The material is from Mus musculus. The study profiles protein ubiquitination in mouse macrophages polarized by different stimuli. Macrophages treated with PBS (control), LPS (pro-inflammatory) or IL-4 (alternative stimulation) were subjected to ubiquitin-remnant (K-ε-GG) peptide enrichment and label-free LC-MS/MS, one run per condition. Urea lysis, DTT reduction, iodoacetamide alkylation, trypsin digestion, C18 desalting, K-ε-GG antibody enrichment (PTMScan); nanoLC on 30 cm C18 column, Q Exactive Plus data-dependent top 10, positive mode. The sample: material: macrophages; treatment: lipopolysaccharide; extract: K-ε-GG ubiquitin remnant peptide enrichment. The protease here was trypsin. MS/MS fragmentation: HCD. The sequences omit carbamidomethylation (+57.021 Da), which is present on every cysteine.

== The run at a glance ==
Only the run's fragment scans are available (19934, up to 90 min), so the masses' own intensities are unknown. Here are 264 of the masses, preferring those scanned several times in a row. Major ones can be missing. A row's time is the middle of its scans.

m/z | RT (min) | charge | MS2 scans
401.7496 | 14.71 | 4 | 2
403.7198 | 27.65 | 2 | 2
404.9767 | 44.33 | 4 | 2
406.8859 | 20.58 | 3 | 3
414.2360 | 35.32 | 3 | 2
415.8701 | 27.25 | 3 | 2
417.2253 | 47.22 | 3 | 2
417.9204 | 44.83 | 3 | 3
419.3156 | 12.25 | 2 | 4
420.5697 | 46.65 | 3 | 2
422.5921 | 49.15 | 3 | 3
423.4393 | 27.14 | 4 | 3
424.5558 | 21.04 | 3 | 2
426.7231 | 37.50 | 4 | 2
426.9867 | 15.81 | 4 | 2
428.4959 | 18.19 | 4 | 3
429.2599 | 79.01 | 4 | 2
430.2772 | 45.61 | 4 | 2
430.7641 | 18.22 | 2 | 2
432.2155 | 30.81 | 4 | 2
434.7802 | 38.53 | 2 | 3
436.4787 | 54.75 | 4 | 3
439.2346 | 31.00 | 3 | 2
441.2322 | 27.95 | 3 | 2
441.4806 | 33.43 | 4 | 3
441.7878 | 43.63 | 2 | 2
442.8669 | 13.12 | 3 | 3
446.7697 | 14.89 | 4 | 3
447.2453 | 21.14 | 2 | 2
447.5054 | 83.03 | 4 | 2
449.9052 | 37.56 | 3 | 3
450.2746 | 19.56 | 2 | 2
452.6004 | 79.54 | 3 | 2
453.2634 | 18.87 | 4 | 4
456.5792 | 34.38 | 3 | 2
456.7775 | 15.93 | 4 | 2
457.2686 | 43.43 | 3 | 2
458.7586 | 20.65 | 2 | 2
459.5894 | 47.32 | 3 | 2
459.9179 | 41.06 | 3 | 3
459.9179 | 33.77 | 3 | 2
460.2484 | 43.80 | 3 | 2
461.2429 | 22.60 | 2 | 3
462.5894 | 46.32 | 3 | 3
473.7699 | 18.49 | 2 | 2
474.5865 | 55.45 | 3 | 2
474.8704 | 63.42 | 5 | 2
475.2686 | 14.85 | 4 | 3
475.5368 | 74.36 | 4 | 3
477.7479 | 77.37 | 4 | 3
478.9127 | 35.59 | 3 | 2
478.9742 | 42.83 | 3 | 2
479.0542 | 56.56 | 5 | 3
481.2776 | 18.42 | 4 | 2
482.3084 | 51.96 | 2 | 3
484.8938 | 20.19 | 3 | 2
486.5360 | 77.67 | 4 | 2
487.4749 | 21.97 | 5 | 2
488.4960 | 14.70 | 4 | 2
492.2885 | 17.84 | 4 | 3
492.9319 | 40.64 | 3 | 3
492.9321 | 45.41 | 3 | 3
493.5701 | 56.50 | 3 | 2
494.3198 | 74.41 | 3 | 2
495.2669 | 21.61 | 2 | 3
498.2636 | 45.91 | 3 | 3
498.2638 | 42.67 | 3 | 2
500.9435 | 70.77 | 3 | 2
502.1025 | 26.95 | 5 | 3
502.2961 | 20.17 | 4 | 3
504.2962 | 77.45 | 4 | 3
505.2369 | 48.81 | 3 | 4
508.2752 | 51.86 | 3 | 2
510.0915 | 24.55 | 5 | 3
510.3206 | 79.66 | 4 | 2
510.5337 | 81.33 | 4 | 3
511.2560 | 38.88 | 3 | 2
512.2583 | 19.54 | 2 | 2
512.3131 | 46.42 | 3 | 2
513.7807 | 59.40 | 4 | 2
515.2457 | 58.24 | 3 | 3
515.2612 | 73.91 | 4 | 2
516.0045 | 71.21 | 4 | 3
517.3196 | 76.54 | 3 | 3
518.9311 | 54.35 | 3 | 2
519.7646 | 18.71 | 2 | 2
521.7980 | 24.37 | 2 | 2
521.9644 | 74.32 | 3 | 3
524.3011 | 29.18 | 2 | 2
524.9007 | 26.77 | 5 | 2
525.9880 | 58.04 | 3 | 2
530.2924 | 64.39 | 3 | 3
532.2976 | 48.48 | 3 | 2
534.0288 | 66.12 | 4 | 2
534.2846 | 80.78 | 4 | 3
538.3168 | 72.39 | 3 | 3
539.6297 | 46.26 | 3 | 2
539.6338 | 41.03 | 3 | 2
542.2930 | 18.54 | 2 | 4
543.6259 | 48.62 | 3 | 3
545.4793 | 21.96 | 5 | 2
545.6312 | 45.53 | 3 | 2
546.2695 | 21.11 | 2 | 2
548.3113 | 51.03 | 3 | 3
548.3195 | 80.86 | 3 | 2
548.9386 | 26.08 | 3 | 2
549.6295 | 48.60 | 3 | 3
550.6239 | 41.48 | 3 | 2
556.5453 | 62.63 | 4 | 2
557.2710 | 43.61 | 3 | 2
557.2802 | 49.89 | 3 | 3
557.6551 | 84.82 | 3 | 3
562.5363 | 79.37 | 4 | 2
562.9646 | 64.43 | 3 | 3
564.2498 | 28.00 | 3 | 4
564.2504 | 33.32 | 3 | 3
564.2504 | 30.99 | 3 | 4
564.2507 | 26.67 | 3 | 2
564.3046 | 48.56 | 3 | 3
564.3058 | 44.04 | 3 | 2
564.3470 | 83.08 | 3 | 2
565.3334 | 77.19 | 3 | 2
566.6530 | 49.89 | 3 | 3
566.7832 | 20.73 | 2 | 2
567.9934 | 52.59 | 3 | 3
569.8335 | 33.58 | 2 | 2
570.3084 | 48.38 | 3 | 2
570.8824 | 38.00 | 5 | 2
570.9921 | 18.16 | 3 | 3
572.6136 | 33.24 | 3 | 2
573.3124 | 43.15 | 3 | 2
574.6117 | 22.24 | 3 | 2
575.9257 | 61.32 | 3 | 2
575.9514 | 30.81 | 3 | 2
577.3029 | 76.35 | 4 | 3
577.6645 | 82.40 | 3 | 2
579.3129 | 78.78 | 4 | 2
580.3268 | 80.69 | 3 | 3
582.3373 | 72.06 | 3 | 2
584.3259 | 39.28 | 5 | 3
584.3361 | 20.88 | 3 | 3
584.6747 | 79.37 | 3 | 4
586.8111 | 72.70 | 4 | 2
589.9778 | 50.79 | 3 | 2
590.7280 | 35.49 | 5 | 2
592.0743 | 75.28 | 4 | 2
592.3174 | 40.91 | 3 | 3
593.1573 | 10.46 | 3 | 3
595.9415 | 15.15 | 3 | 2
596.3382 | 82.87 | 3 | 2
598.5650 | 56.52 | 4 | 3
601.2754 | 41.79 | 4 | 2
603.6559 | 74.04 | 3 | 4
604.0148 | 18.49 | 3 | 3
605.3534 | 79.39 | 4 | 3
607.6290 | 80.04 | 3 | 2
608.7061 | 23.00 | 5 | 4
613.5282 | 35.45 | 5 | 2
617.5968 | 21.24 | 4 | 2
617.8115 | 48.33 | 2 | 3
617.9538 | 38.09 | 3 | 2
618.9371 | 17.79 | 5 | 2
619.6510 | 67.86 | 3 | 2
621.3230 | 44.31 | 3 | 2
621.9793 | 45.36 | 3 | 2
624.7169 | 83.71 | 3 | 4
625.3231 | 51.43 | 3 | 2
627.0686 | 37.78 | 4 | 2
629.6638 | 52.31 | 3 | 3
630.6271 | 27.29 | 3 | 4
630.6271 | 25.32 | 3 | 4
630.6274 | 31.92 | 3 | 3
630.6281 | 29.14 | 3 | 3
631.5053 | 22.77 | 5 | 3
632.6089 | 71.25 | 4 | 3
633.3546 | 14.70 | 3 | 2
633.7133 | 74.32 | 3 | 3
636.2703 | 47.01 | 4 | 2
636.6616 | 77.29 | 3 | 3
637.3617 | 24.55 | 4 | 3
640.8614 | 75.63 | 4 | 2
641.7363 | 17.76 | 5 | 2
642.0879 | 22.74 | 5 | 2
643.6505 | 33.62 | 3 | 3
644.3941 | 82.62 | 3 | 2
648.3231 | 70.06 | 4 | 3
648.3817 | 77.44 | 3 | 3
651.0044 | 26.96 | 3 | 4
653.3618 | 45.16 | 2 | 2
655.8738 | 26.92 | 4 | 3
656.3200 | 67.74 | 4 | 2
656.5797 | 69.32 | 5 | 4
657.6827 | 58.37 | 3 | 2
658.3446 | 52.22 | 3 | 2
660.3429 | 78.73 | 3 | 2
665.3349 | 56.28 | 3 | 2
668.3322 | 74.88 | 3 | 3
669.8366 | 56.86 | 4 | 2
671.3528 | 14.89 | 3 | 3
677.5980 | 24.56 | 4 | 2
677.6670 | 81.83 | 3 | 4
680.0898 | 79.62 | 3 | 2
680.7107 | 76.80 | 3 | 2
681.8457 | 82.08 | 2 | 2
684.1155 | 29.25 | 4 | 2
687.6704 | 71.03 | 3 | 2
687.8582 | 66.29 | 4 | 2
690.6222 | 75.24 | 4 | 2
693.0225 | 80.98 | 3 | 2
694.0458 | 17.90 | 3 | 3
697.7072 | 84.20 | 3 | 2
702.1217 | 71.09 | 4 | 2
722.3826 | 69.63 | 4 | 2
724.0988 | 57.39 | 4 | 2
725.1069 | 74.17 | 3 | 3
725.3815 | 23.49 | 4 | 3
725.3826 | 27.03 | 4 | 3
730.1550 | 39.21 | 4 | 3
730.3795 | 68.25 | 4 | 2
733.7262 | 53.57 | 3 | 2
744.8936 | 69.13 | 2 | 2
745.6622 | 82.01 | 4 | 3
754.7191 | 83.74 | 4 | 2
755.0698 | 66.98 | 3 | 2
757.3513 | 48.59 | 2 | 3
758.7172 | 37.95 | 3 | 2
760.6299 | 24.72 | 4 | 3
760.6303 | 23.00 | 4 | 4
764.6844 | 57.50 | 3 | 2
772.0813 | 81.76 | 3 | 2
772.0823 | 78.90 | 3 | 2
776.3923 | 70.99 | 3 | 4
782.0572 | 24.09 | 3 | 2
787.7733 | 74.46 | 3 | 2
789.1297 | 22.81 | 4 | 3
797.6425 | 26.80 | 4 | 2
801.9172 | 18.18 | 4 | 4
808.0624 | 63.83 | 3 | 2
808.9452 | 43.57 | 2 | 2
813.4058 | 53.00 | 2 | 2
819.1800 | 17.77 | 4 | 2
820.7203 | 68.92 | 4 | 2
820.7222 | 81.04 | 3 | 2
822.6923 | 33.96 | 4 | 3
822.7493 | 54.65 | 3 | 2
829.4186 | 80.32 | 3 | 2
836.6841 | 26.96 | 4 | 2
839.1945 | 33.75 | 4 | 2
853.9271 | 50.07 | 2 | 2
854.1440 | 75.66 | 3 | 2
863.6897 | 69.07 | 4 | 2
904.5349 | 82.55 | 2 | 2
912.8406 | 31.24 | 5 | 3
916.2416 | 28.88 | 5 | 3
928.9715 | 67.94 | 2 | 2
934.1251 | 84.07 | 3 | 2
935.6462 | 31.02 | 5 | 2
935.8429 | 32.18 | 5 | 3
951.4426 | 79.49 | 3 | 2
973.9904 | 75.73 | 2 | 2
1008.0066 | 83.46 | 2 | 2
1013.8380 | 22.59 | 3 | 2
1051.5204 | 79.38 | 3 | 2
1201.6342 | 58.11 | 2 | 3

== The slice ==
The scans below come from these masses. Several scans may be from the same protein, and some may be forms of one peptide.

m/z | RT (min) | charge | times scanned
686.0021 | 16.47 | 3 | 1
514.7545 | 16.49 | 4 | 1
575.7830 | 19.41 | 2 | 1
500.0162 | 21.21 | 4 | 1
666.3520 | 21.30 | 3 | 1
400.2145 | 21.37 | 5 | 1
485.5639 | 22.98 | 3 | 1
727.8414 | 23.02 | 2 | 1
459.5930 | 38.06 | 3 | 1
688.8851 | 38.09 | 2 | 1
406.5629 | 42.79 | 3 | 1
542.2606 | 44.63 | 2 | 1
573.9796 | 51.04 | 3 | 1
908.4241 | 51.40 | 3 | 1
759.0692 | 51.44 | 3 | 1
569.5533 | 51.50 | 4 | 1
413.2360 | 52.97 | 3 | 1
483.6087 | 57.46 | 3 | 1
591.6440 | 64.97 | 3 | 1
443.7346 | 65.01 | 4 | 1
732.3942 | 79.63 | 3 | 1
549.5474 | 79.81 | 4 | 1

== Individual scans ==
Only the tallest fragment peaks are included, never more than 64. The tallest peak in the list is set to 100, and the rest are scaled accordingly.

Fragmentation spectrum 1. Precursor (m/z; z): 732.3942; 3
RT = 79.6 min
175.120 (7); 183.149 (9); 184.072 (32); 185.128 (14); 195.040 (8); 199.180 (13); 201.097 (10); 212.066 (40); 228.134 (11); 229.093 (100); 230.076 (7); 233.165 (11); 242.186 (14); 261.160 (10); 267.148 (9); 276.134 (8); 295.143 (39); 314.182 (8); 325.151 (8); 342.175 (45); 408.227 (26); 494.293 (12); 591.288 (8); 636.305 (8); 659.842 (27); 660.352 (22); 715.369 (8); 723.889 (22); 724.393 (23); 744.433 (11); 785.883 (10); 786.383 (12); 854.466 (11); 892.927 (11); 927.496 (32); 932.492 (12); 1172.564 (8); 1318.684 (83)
Matched peaks:
229.093 b2
1318.684 y11
342.175 b3
212.066 b2-NH3
295.143 internal-FF
927.496 y15++
659.842 y11++
408.227 internal-IFF
724.393 y12++ 13C
723.889 y12++
242.186 y2-H2O
494.293 y4
786.383 b13-NH3++
233.165 internal-IF-CO
854.466 y7-H2O
744.433 y6
228.134 internal-NI
261.160 internal-IF
201.097 a2
785.883 b13-H2O++
267.148 internal-FF-CO
276.134 internal-FQ
314.182 a3
715.369 y12-NH3++
325.151 b3-NH3
636.305 b5
Best hit: NNIFFIKPSDFQHLSFLK
Probability: 0.90
Could also be: n/a
From: Toll-like receptor 7 (Tlr7, P58681)

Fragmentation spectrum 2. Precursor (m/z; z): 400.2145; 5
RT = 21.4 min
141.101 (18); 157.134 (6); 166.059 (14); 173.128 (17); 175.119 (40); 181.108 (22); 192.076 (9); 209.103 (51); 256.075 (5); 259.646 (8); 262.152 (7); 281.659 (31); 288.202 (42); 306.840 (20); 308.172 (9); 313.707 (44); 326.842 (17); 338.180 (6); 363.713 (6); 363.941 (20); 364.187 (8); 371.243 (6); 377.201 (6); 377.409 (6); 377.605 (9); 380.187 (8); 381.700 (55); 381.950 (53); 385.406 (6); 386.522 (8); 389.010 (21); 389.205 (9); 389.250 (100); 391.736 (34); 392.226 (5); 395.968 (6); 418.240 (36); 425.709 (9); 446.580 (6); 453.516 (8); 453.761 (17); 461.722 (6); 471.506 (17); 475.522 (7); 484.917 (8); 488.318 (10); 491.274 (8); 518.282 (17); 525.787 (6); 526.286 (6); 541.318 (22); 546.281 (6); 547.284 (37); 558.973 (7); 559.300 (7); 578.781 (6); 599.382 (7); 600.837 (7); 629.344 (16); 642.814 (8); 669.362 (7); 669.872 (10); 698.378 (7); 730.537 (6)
Matched peaks:
389.250 y3
209.103 b2
288.202 y2
175.119 y1
181.108 a2
518.282 a5
488.318 y4
308.172 b3
546.281 b5
371.243 y3-H2O
338.180 internal-HVT
Best hit: AHVTHHSRPEDK[GG]VTLR
Probability: 0.90
Could also be: n/a
From: H-2 class I histocompatibility antigen, K-B alpha chain (H2-K1, P01901)

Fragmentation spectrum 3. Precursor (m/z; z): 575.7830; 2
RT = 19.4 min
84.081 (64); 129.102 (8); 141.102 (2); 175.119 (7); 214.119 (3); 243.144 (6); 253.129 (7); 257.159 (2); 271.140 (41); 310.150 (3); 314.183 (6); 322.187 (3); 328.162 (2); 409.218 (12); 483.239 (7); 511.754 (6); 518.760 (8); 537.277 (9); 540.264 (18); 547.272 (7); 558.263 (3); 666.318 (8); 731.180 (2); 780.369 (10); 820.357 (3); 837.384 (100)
Matched peaks:
837.384 y7
540.264 y8++
409.218 y3
780.369 y6
537.277 y4
666.318 y5
175.119 y1
314.183 b2
820.357 y7-NH3
322.187 y2
Best hit: AK[GG]GNEQSFR
Probability: 0.99
Could also be: n/a
From: H-2 class I histocompatibility antigen, K-B alpha chain (H2-K1, P01901) (or a close relative)

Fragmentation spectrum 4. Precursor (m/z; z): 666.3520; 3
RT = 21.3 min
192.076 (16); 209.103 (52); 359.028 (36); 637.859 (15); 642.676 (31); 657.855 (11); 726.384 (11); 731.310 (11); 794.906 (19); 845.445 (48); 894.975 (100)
Matched peaks:
894.975 y14++
209.103 b2
845.445 y13++
794.906 y12++
726.384 y11++
657.855 y10++
Best hit: AHVTHHSRPEDK[GG]VTLR
Probability: 0.90
Could also be: n/a
From: H-2 class I histocompatibility antigen, K-B alpha chain (H2-K1, P01901)

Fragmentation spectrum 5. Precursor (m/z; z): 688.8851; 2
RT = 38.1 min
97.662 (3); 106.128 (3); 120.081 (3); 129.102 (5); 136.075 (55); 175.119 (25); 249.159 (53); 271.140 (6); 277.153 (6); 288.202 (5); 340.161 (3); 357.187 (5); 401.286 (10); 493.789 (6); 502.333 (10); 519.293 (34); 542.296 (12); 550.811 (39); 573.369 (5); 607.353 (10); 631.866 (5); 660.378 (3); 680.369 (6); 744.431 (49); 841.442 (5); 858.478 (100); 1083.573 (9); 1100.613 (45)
Matched peaks:
858.478 y8
136.075 imm. Y
249.159 a2
744.431 y7
1100.613 y9
550.811 y9++
519.293 b3
175.119 y1
542.296 y9-NH3++
502.333 y4
401.286 y3
607.353 y10++
277.153 b2
680.369 precursor-NH3++
573.369 y5
288.202 y2
357.187 internal-K[GG]N
Best hit: YLK[GG]NGNATLLR
Probability: 0.99
Could also be: n/a
From: H-2 class I histocompatibility antigen, K-B alpha chain (H2-K1, P01901) (or a close relative)

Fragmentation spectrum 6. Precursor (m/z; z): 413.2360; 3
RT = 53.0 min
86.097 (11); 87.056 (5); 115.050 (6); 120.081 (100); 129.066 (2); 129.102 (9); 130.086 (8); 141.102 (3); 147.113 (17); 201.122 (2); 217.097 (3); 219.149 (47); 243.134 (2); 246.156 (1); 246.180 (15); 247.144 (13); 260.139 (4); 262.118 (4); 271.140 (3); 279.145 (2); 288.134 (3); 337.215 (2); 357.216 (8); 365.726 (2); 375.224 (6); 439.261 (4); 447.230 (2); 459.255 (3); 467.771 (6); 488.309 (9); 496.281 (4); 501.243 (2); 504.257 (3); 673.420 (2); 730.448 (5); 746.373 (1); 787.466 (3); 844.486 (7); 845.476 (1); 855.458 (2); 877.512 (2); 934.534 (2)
Matched peaks:
120.081 imm. F
219.149 a2
147.113 y1
246.180 y2
247.144 b2
86.097 imm. L/I
129.102 y1-H2O
488.309 y4
357.216 y3-H2O
130.086 y1-NH3
844.486 y6
375.224 y3
87.056 imm. N
730.448 y5
262.118 internal-FN
496.281 y7++
504.257 internal-FNK[GG]
243.134 internal-IE
365.726 y5++
Best hit: FVFNK[GG]IEVK
Probability: 0.99
Could also be: n/a
From: Interleukin-1 beta (Il1b, P10749)

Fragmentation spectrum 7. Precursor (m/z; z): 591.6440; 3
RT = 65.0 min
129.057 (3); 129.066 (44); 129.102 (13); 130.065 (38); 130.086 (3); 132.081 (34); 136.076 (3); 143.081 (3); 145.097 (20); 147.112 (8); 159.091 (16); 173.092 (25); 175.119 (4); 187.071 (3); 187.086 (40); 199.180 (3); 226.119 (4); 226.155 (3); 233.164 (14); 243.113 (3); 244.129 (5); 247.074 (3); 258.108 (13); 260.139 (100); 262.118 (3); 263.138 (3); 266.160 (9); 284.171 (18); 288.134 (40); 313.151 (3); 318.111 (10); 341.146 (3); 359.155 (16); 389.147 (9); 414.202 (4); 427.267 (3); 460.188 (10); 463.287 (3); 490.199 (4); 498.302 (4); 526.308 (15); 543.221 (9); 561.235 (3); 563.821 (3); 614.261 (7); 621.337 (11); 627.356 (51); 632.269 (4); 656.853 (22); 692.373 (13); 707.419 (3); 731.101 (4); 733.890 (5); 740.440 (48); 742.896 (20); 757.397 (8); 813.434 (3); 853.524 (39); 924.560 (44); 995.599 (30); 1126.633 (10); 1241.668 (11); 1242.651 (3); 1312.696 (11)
Matched peaks:
260.139 a2
627.356 y4
740.440 y5
924.560 y7
288.134 b2
853.524 y6
995.599 y8
173.092 internal-TA
656.853 y11++
742.896 y13++
145.097 internal-TA-CO
284.171 y2
159.091 imm. W
359.155 internal-TAAD
526.308 y3
129.102 y1-H2O
258.108 internal-AAD
692.373 y12++
621.337 y10++
1241.668 y10
1312.696 y11
1126.633 y9
318.111 internal-ADM
266.160 y2-H2O
389.147 internal-AADM
147.112 y1
244.129 internal-TAA
733.890 y13-H2O++
226.119 internal-TAA-H2O
498.302 y8++
563.821 y9++
130.086 y1-NH3
143.081 internal-AA
187.071 internal-AD
247.074 internal-DM
427.267 y6++
Best hit: TWTAADMAALITK[GG]HK as its M+1 isotope
Probability: 0.99
Could also be: n/a
From: H-2 class I histocompatibility antigen, K-B alpha chain (H2-K1, P01901) (or a close relative)

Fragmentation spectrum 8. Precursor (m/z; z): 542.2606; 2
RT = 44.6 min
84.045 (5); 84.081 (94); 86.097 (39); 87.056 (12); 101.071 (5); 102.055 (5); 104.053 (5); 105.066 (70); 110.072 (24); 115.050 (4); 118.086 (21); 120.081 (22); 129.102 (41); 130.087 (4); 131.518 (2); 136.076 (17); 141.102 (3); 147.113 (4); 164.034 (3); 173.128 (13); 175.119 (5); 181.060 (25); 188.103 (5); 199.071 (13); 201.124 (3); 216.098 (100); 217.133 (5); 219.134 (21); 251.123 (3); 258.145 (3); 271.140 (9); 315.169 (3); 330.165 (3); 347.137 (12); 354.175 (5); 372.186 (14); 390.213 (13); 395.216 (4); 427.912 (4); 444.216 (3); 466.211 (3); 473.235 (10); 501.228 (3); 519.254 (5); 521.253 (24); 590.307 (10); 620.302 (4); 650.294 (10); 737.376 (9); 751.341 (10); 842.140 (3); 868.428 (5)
Matched peaks:
216.098 b2
521.253 internal-MFK[GG]
120.081 imm. F
118.086 y1
219.134 y2
199.071 b2-NH3
347.137 b3
473.235 internal-K[GG]ET
590.307 y4
650.294 internal-MFK[GG]E
737.376 y5
84.045 imm. E-H2O
104.053 imm. M
868.428 y6
188.103 a2
102.055 imm. E
101.071 imm. Q
519.254 internal-FK[GG]E
620.302 internal-FK[GG]ET
201.124 y2-H2O
330.165 y3-H2O
Best hit: SQMFK[GG]ETV
Probability: 0.99
Could also be: n/a
From: Toll-like receptor 7 (Tlr7, P58681)

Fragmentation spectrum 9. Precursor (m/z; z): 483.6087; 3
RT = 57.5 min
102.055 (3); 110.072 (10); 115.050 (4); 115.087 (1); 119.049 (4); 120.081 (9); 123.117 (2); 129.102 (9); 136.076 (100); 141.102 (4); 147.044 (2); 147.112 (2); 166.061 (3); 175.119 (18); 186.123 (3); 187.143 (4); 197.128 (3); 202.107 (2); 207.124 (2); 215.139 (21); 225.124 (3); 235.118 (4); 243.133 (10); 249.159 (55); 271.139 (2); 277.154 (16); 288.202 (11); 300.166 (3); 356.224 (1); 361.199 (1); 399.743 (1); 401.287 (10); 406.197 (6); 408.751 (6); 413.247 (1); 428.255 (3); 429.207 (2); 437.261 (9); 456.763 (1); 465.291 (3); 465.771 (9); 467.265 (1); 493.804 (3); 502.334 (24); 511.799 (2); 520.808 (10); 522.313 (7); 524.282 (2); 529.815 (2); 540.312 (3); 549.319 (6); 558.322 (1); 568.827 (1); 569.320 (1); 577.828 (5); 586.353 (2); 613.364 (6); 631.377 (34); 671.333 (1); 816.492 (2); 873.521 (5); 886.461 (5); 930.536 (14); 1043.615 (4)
Matched peaks:
136.076 imm. Y
249.159 a2
631.377 y5
502.334 y4
215.139 internal-TL
175.119 y1
277.154 b2
930.536 y7
288.202 y2
243.133 internal-LE
401.287 y3
465.771 y7++
437.261 y6++
522.313 y8++
406.197 b3
613.364 y5-H2O
873.521 y6
577.828 y9-H2O++
1043.615 y8
187.143 internal-TL-CO
225.124 internal-LE-H2O
300.166 internal-GK[GG]
197.128 internal-TL-H2O
102.055 imm. E
428.255 y6-H2O++
429.207 internal-GK[GG]E
413.247 internal-LGK[GG]
456.763 y7-H2O++
Best hit: YLELGK[GG]ETLLR
Probability: 0.85
Could also be: YLEIGK[GG]ETLLR [0.10]
From: a variant or close relative of H-2 class I histocompatibility antigen, K-B alpha chain (H2-K1, P01901)

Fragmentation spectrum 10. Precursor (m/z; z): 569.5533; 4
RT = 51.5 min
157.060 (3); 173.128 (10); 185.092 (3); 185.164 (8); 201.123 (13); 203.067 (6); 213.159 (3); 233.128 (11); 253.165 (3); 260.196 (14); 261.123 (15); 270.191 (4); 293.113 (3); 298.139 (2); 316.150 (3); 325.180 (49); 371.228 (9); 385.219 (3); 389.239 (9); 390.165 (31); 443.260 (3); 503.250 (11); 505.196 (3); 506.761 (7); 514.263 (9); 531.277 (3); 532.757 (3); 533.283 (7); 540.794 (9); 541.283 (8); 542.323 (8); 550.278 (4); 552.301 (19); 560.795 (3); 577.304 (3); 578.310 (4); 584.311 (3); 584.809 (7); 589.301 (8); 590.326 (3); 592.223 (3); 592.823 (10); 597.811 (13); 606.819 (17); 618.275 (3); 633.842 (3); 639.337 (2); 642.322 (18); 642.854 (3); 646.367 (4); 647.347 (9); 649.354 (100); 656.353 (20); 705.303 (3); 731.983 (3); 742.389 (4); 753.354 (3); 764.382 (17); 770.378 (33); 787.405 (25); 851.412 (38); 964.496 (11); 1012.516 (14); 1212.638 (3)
Matched peaks:
649.354 y5
325.180 y5++
851.412 y7
770.378 b6
390.165 internal-PYE
656.353 b10++
552.301 y4
642.322 b5
764.382 y6
606.819 b9++
261.123 internal-PY
260.196 y2
1012.516 b7
597.811 b9-H2O++
201.123 internal-SL
503.250 internal-PYEL
964.496 y8
233.128 internal-PY-CO
173.128 internal-SL-CO
647.347 b10-H2O++
389.239 y3
371.228 y3-H2O
514.263 b4
541.283 y17++++
185.164 internal-LV-CO
506.761 b7++
203.067 internal-SD
550.278 b8++
270.191 b2
443.260 internal-K[GG]SL
385.219 b3
316.150 internal-LSD
1212.638 b9
293.113 internal-YE
213.159 internal-LV
505.196 internal-DPYE
253.165 b2-NH3
753.354 b6-NH3
298.139 internal-LSD-H2O
Best hit: LRDEQQK[GG]SLVLSDPYELK
Probability: 0.99
Could also be: n/a
From: Interleukin-1 beta (Il1b, P10749)

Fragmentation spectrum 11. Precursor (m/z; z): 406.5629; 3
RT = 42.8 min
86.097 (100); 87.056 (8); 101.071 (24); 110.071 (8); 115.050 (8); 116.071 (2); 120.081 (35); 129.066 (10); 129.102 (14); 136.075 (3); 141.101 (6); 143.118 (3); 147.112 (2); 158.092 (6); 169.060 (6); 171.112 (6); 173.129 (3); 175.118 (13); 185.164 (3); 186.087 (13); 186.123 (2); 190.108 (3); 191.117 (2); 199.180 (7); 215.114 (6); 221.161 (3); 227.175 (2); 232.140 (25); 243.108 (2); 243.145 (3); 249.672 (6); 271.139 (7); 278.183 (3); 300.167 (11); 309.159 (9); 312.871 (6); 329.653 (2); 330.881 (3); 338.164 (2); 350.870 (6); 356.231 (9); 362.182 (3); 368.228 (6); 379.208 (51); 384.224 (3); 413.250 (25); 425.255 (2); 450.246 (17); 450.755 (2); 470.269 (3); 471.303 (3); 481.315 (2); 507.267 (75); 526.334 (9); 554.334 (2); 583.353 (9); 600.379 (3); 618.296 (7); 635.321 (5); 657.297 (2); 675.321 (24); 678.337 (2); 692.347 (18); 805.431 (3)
Matched peaks:
86.097 imm. L/I
507.267 y5
379.208 y3
120.081 imm. F
413.250 b3
232.140 y2
101.071 imm. Q
675.321 y7-NH3
692.347 y7
450.246 y4
186.087 internal-GQ
175.118 y1
300.167 b2
129.066 internal-GA
356.231 internal-K[GG]L
583.353 b5
526.334 b4
618.296 y6-NH3
199.180 internal-LL-CO
158.092 y1-NH3
215.114 y2-NH3
171.112 internal-LG
635.321 y6
190.108 y3++
362.182 y3-NH3
143.118 internal-LG-CO
805.431 y8
338.164 y7-NH3++
227.175 internal-LL
243.108 internal-GQG
Best hit: GK[GG]LLGQGAFGR
Probability: 0.99
Could also be: n/a
From: Mitogen-activated protein kinase kinase kinase 3 (Map3k3, Q61084) (or a close relative)

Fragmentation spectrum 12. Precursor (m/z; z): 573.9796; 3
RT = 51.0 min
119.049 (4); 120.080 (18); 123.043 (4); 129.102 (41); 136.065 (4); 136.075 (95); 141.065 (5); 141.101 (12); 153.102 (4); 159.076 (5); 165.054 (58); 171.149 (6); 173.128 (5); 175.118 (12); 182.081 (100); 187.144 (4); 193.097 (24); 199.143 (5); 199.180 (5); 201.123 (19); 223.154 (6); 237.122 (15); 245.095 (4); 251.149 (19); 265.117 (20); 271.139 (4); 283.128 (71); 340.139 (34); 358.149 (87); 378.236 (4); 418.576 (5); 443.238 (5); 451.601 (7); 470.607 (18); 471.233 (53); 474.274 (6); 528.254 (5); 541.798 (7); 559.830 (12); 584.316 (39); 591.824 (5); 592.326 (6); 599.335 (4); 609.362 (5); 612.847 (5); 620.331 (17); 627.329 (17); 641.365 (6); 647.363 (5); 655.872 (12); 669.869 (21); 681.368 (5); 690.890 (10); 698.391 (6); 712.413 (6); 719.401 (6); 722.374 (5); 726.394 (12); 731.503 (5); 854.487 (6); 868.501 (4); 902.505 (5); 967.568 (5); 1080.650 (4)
Matched peaks: -
Best hit: no reliable match

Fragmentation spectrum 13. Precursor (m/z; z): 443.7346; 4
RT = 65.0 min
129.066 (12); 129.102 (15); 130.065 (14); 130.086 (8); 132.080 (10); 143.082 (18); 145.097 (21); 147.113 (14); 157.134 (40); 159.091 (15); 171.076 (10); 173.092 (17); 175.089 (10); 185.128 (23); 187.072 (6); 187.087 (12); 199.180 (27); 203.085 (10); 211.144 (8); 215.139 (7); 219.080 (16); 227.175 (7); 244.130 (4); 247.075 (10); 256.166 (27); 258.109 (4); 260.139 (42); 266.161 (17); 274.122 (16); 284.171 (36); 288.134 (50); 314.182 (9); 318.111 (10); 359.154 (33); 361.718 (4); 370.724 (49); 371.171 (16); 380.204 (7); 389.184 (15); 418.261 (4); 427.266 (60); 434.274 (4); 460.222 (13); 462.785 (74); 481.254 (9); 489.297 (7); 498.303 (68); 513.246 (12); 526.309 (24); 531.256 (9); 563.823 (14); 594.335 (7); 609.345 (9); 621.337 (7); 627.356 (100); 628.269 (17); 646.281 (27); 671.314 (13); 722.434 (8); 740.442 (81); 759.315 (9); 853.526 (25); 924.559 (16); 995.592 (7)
Matched peaks:
627.356 y4
740.442 y5
462.785 y7++
498.303 y8++
427.266 y6++
288.134 b2
370.724 y5++
260.139 a2
157.134 internal-AL-CO
284.171 y2
359.154 internal-TAAD
256.166 internal-AAL
199.180 internal-LI-CO
646.281 b6
853.526 y6
526.309 y3
185.128 internal-AL
145.097 internal-TA-CO
143.082 internal-AA
173.092 internal-TA
266.161 y2-H2O
628.269 b6-H2O
371.171 b3-H2O
219.080 internal-DM-CO
924.559 y7
274.122 internal-MAA
389.184 b3
159.091 imm. W
129.102 y1-H2O
147.113 y1
563.823 y9++
460.222 b4
513.246 b5-H2O
175.089 internal-MA-CO
247.075 internal-DM
203.085 internal-MA
318.111 internal-ADM
314.182 y4++
759.315 b7-H2O
531.256 b5
609.345 y4-H2O
481.254 internal-TK[GG]H
130.086 y1-NH3
722.434 y5-H2O
489.297 y8-H2O++
380.204 internal-K[GG]H
215.139 internal-IT
227.175 internal-LI
995.592 y8
594.335 internal-ITK[GG]H
621.337 y10++
187.072 internal-AD
244.130 internal-TAA
258.109 internal-AAD
418.261 y6-H2O++
361.718 y5-H2O++
Best hit: TWTAADMAALITK[GG]HK
Probability: 0.99
Could also be: n/a
From: H-2 class I histocompatibility antigen, K-B alpha chain (H2-K1, P01901) (or a close relative)

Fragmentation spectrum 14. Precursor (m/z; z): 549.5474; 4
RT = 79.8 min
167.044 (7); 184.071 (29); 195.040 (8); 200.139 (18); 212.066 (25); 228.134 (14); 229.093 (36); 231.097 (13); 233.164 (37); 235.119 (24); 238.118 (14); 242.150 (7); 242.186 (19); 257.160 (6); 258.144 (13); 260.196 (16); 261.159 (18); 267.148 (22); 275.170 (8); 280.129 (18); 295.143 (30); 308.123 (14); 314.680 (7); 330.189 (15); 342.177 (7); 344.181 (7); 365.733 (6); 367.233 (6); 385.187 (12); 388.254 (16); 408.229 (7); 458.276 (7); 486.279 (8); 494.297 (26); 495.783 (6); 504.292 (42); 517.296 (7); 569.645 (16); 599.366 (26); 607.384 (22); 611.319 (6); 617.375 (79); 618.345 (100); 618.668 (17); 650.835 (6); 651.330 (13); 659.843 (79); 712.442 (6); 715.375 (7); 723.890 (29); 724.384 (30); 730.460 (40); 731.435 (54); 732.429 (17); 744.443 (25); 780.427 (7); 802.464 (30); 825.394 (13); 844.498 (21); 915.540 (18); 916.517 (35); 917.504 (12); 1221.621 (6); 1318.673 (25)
The same neutral mass as scan 1, at another charge and at about the same time. Recurring here: that scan's b2, b3, y4, y6, y11, y11++ and y12++.
Matched peaks:
659.843 y11++
229.093 b2
723.890 y12++
494.297 y4
744.443 y6
212.066 b2-NH3
1318.673 y11
607.384 y5
242.186 y2-H2O
618.668 y15+++
260.196 y2
569.645 y14+++
651.330 y11-NH3++
342.177 b3
780.427 y13++
408.229 internal-IFF
715.375 y12-NH3++
611.319 y10++
1221.621 y10
650.835 y11-H2O++
Best hit: NNIFFIKPSDFQHLSFLK
Probability: 0.99
Could also be: n/a
From: Toll-like receptor 7 (Tlr7, P58681)
Probable co-eluting peptide: HPIGVLLNAITELQK, charge 3, m/z 549.33; its peaks: b2 235.119, y2 275.170, y3 388.254, b5 504.292, y4 517.296, b6 617.375, y5 618.345, b7 730.460, y7 802.464, b8 844.498, b9 915.540

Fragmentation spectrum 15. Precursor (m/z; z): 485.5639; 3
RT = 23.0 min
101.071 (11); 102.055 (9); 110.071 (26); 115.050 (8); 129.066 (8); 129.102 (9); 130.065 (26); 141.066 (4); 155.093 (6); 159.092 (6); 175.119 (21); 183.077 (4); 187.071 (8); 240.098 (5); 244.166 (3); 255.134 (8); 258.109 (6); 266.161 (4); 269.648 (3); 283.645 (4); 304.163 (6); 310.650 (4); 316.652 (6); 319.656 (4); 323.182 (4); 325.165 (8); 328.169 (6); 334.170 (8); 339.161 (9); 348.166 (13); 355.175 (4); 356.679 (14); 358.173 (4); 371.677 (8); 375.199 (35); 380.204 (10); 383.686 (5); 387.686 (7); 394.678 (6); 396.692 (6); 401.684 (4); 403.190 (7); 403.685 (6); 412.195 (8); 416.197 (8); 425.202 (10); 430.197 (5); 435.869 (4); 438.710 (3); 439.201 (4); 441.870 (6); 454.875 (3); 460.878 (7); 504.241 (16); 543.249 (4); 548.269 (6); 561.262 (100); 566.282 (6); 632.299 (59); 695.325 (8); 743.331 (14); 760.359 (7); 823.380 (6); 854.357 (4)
Matched peaks:
561.262 y5
632.299 y6
375.199 y3
110.071 imm. H
175.119 y1
504.241 y4
743.331 y7-NH3
348.166 b4++
101.071 imm. Q
380.204 b2
339.161 b4-H2O++
102.055 imm. E
412.195 b5++
695.325 b4
187.071 internal-GE
371.677 y7-H2O++
129.066 internal-AG
760.359 y7
403.190 b5-H2O++
159.092 imm. W
823.380 b5
304.163 y2
566.282 b3
258.109 internal-EQ
403.685 b5-NH3++
316.652 y6++
548.269 b3-H2O
240.098 internal-EQ-H2O
439.201 b6-NH3++
358.173 y3-NH3
283.645 b3++
543.249 y5-H2O
438.710 b6-H2O++
Best hit: HK[GG]WEQAGEAER
Probability: 0.99
Could also be: n/a
From: H-2 class I histocompatibility antigen, K-B alpha chain (H2-K1, P01901)

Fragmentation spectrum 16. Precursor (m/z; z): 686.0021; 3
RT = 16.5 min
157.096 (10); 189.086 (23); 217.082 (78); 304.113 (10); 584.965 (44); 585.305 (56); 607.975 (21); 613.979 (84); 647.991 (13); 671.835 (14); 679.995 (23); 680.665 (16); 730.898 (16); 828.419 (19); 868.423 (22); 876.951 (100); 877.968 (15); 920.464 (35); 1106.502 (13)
Matched peaks:
876.951 y14++
613.979 y15+++
217.082 b2
584.965 y14+++
920.464 y15++
189.086 a2
679.995 precursor-H2O+++
868.423 y7
828.419 y13++
671.835 y11++
304.113 b3
Best hit: TDSPK[GG]AHVTHHSRPEDK
Probability: 0.90
Could also be: n/a
From: H-2 class I histocompatibility antigen, K-B alpha chain (H2-K1, P01901)

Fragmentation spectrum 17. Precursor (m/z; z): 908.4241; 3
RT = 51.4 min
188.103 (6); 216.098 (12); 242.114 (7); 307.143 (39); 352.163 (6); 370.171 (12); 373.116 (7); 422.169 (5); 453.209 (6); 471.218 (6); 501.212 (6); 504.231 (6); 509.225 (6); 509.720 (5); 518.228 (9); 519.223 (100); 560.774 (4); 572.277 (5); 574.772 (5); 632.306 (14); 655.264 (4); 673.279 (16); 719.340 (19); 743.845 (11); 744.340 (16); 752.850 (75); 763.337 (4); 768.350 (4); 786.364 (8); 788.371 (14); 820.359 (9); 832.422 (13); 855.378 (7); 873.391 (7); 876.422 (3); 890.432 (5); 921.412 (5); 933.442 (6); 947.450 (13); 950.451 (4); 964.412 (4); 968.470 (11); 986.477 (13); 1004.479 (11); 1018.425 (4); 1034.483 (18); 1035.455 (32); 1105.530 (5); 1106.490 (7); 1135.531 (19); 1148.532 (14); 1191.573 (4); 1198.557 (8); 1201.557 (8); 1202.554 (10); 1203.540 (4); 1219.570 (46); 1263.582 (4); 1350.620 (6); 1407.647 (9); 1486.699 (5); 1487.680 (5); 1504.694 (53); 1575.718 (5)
Matched peaks:
519.223 y4
752.850 y14++
1504.694 y14
1219.570 b12
307.143 y2
1035.455 b10
719.340 y6
1135.531 y10
1034.483 y9
744.340 y14-NH3++
788.371 y15++
632.306 y5
1148.532 b11
947.450 y8
832.422 y7
370.171 internal-PGSQ
216.098 b2
743.845 y14-H2O++
1202.554 b12-NH3
1407.647 y13
518.228 b10++
786.364 b16-NH3++
1201.557 b12-H2O
242.114 internal-PGS
373.116 internal-PDC
471.218 internal-PGSQT
188.103 a2
509.225 b10-H2O++
1350.620 y12
501.212 y4-H2O
1487.680 y14-NH3
1575.718 y15
422.169 y3
572.277 b5
509.720 b10-NH3++
574.772 b11++
1018.425 b10-NH3
964.412 b9
1263.582 y11
1191.573 a12
Best hit: NTGGK[GG]GGDYALAPGSQTSDLSLPDCK
Probability: 0.99
Could also be: n/a
From: H-2 class I histocompatibility antigen, K-B alpha chain (H2-K1, P01901)

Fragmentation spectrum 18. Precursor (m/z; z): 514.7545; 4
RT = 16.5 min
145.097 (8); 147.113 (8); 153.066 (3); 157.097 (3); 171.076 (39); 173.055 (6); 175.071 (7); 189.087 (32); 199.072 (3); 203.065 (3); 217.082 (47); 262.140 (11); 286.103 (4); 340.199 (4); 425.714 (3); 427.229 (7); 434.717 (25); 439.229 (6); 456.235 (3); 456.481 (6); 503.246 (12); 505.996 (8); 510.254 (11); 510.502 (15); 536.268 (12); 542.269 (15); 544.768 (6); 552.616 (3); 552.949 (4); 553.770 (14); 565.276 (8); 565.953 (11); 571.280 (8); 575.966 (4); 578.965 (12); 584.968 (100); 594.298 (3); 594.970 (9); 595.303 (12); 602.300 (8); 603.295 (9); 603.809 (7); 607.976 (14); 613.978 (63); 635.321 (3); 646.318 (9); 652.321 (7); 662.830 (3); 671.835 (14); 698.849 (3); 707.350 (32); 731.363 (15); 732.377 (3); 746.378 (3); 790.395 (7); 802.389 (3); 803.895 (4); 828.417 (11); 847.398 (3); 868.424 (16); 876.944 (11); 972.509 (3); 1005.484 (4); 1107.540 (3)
The same neutral mass as scan 16, in a different charge state and at about the same time. Shared peaks include scan 16's b2, y7, y11++, y13++, y14++, y14+++ and y15+++.
Matched peaks:
584.968 y14+++
613.978 y15+++
217.082 b2
707.350 y12++
189.087 a2
434.717 y7++
868.424 y7
510.502 precursor-NH3++++
731.363 y6
671.835 y11++
553.770 y9++
503.246 y8++
828.417 y13++
876.944 y14++
510.254 precursor-H2O++++
262.140 y2
147.113 y1
427.229 internal-SPK[GG]
175.071 internal-DS-CO
652.321 y16+++
544.768 y9-H2O++
1005.484 y8
340.199 internal-PK[GG]
552.949 y13+++ 13C
286.103 b3-H2O
594.298 y10-H2O++
662.830 y11-H2O++
199.072 b2-H2O
203.065 internal-DS
552.616 y13+++
425.714 y7-H2O++
Best hit: TDSPK[GG]AHVTHHSRPEDK
Probability: 0.99
Could also be: n/a
From: H-2 class I histocompatibility antigen, K-B alpha chain (H2-K1, P01901)

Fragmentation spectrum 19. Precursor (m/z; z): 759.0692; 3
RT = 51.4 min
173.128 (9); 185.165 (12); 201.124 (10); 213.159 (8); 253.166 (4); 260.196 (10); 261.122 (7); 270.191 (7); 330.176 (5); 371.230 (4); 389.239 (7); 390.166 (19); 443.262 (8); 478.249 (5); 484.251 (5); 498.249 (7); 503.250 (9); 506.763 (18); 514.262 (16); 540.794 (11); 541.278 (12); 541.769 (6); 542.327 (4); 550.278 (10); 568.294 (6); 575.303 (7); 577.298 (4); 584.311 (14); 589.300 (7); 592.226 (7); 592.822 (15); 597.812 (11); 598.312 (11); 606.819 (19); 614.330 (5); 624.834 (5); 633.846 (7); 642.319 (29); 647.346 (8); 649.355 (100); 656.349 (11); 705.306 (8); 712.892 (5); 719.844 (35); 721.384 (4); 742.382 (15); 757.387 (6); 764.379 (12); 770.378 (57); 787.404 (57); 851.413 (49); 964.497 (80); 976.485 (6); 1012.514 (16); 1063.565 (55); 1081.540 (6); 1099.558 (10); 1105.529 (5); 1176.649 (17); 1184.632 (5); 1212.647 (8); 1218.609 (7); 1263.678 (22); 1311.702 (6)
Same neutral mass as scan 10, at another charge and at about the same time. The peaks in common include that scan's b9++, b10++, y2, y3, y5, y6, y7 and y8.
Matched peaks:
649.355 y5
964.497 y8
770.378 b6
1063.565 y9
851.413 y7
642.319 b5
1263.678 y11
606.819 b9++
390.166 internal-PYE
506.763 b7++
1176.649 y10
1012.514 b7
514.262 b4
742.382 a6
185.165 internal-LV-CO
764.379 y6
541.278 b8-H2O++
656.349 b10++
598.312 b9-NH3++
597.812 b9-H2O++
550.278 b8++
201.124 internal-SL
260.196 y2
1099.558 b8
503.250 internal-PYEL
173.128 internal-SL-CO
647.346 b10-H2O++
213.159 internal-LV
443.262 internal-K[GG]SL
261.122 internal-PY
498.249 b7-NH3++
270.191 b2
389.239 y3
1311.702 b10
541.769 b8-NH3++
330.176 internal-K[GG]S
712.892 b11++
542.327 internal-K[GG]SLV
253.166 b2-NH3
371.230 y3-H2O
Best hit: LRDEQQK[GG]SLVLSDPYELK
Probability: 0.99
Could also be: n/a
From: Interleukin-1 beta (Il1b, P10749)

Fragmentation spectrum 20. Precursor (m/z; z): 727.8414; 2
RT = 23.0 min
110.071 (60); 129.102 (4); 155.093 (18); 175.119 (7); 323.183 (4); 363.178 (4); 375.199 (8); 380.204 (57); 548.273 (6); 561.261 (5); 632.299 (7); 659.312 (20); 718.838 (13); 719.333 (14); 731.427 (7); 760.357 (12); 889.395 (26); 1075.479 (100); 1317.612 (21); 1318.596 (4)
Same neutral mass as scan 15, at another charge and at about the same time. The peaks in common include that scan's b2, y1, y3, y5, y6 and y7.
Matched peaks:
1075.479 y9
110.071 imm. H
380.204 b2
889.395 y8
1317.612 y10
659.312 y10++
719.333 precursor-NH3++
718.838 precursor-H2O++
760.357 y7
375.199 y3
175.119 y1
632.299 y6
548.273 b3-H2O
561.261 y5
363.178 b2-NH3
Best hit: HK[GG]WEQAGEAER
Probability: 0.99
Could also be: n/a
From: H-2 class I histocompatibility antigen, K-B alpha chain (H2-K1, P01901)

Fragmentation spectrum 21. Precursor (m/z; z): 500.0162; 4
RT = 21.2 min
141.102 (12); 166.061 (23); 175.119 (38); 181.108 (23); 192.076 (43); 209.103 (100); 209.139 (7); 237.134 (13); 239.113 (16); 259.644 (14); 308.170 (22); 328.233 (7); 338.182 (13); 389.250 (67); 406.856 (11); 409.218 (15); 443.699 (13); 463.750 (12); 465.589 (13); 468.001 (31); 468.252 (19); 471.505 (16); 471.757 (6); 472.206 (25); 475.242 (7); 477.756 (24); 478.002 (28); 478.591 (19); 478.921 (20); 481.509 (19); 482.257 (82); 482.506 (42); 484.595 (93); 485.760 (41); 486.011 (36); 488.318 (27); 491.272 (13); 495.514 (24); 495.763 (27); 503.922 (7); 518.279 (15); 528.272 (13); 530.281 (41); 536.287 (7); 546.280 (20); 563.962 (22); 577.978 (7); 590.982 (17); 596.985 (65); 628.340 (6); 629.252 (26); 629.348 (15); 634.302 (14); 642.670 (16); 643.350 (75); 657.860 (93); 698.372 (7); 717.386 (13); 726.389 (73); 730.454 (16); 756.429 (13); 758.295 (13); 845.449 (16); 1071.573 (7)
The same neutral mass as scan 2, at another charge and at about the same time. The peaks in common include scan 2's b2, b3, b5, y1, y3 and y4.
Matched peaks:
209.103 b2
484.595 y11+++
657.860 y10++
482.257 y15++++
726.389 y11++
389.250 y3
596.985 y14+++
482.506 y15++++ 13C
530.281 y12+++
175.119 y1
495.763 precursor-NH3++++
488.318 y4
495.514 precursor-H2O++++
181.108 a2
308.170 b3
563.962 y13+++
546.280 b5
845.449 y13++
730.454 y5
642.670 y15+++
239.113 internal-TH
518.279 a5
409.218 b4
634.302 b11++
717.386 y11-H2O++
528.272 b5-H2O
338.182 internal-HVT
237.134 internal-HV
1071.573 y8
475.242 internal-HVTH
209.139 internal-HV-CO
536.287 y8++
Best hit: AHVTHHSRPEDK[GG]VTLR
Probability: 0.99
Could also be: n/a
From: H-2 class I histocompatibility antigen, K-B alpha chain (H2-K1, P01901)

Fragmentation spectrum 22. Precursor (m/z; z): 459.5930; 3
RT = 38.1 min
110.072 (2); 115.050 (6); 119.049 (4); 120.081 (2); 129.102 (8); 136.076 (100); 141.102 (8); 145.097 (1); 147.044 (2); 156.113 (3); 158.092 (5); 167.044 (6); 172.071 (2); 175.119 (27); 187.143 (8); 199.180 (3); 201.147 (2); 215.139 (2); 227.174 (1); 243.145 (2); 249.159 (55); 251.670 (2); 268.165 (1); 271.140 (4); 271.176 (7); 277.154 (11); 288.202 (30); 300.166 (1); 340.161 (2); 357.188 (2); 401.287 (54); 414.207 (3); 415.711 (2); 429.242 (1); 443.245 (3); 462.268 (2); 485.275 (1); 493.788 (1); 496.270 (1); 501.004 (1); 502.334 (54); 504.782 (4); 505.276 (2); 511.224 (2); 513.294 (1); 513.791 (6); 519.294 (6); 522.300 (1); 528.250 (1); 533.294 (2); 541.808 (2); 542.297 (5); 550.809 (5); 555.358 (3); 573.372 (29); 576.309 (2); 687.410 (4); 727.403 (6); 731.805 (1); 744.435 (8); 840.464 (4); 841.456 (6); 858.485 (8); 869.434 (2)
Same neutral mass as scan 5, in a different charge state and at about the same time. Shared peaks include that scan's y1, y2, y3, y4, y5, y7, y8 and y9++.
Matched peaks:
136.076 imm. Y
249.159 a2
502.334 y4
401.287 y3
288.202 y2
573.372 y5
175.119 y1
277.154 b2
187.143 internal-TL-CO
744.435 y7
858.485 y8
271.176 y2-NH3
519.294 b3
841.456 y8-NH3
727.403 y7-NH3
550.809 y9++
542.297 y9-NH3++
158.092 y1-NH3
840.464 y8-H2O
687.410 y6
414.207 internal-K[GG]NG
199.180 internal-LL-CO
555.358 y5-H2O
172.071 internal-NG
215.139 internal-TL
251.670 y4++
541.808 y9-H2O++
357.188 internal-K[GG]N
201.147 y3++
528.250 internal-K[GG]NGN
227.174 internal-LL
Best hit: YLK[GG]NGNATLLR
Probability: 0.99
Could also be: n/a
From: H-2 class I histocompatibility antigen, K-B alpha chain (H2-K1, P01901) (or a close relative)

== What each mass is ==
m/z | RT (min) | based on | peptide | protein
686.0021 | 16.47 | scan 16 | TDSPK[GG]AHVTHHSRPEDK | H2-K1
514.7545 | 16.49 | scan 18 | TDSPK[GG]AHVTHHSRPEDK | H2-K1
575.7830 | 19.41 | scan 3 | AK[GG]GNEQSFR | H2-K1 (or a close relative)
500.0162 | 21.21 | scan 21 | AHVTHHSRPEDK[GG]VTLR | H2-K1
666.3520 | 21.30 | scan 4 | AHVTHHSRPEDK[GG]VTLR | H2-K1
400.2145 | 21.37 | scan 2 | AHVTHHSRPEDK[GG]VTLR | H2-K1
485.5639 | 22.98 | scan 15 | HK[GG]WEQAGEAER | H2-K1
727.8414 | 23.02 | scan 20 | HK[GG]WEQAGEAER | H2-K1
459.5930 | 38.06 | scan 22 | YLK[GG]NGNATLLR | H2-K1 (or a close relative)
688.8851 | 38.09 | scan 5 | YLK[GG]NGNATLLR | H2-K1 (or a close relative)
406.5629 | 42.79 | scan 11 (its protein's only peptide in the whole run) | GK[GG]LLGQGAFGR | Map3k3 (or a close relative) (rests on one peptide)
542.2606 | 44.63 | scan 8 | SQMFK[GG]ETV | Tlr7
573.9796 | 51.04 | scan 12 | unlabelled | -
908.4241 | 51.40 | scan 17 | NTGGK[GG]GGDYALAPGSQTSDLSLPDCK | H2-K1
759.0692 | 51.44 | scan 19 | LRDEQQK[GG]SLVLSDPYELK | Il1b
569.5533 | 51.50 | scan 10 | LRDEQQK[GG]SLVLSDPYELK | Il1b
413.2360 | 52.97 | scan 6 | FVFNK[GG]IEVK | Il1b
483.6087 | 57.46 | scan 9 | YLELGK[GG]ETLLR | a variant or close relative of H2-K1
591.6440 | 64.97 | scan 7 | TWTAADMAALITK[GG]HK as its M+1 isotope | H2-K1 (or a close relative)
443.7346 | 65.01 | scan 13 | TWTAADMAALITK[GG]HK | H2-K1 (or a close relative)
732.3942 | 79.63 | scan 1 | NNIFFIKPSDFQHLSFLK | Tlr7
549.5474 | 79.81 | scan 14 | NNIFFIKPSDFQHLSFLK | Tlr7

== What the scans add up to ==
- Scans 1, 8 and 14: 2 peptides of Toll-like receptor 7 (Tlr7, P58681). These scans cover residues 504-521 and 1043-1050 of its 1050 residues.
- Scans 2, 3, 4, 5, 7, 9, 13, 15, 16, 17, 18, 20, 21 and 22: 8 peptides of H-2 class I histocompatibility antigen, K-B alpha chain (H2-K1, P01901) or of its close relatives.
- Scans 6, 10 and 19: 2 peptides of Interleukin-1 beta (Il1b, P10749). These scans cover residues 127-144 and 216-224 of its 269 residues.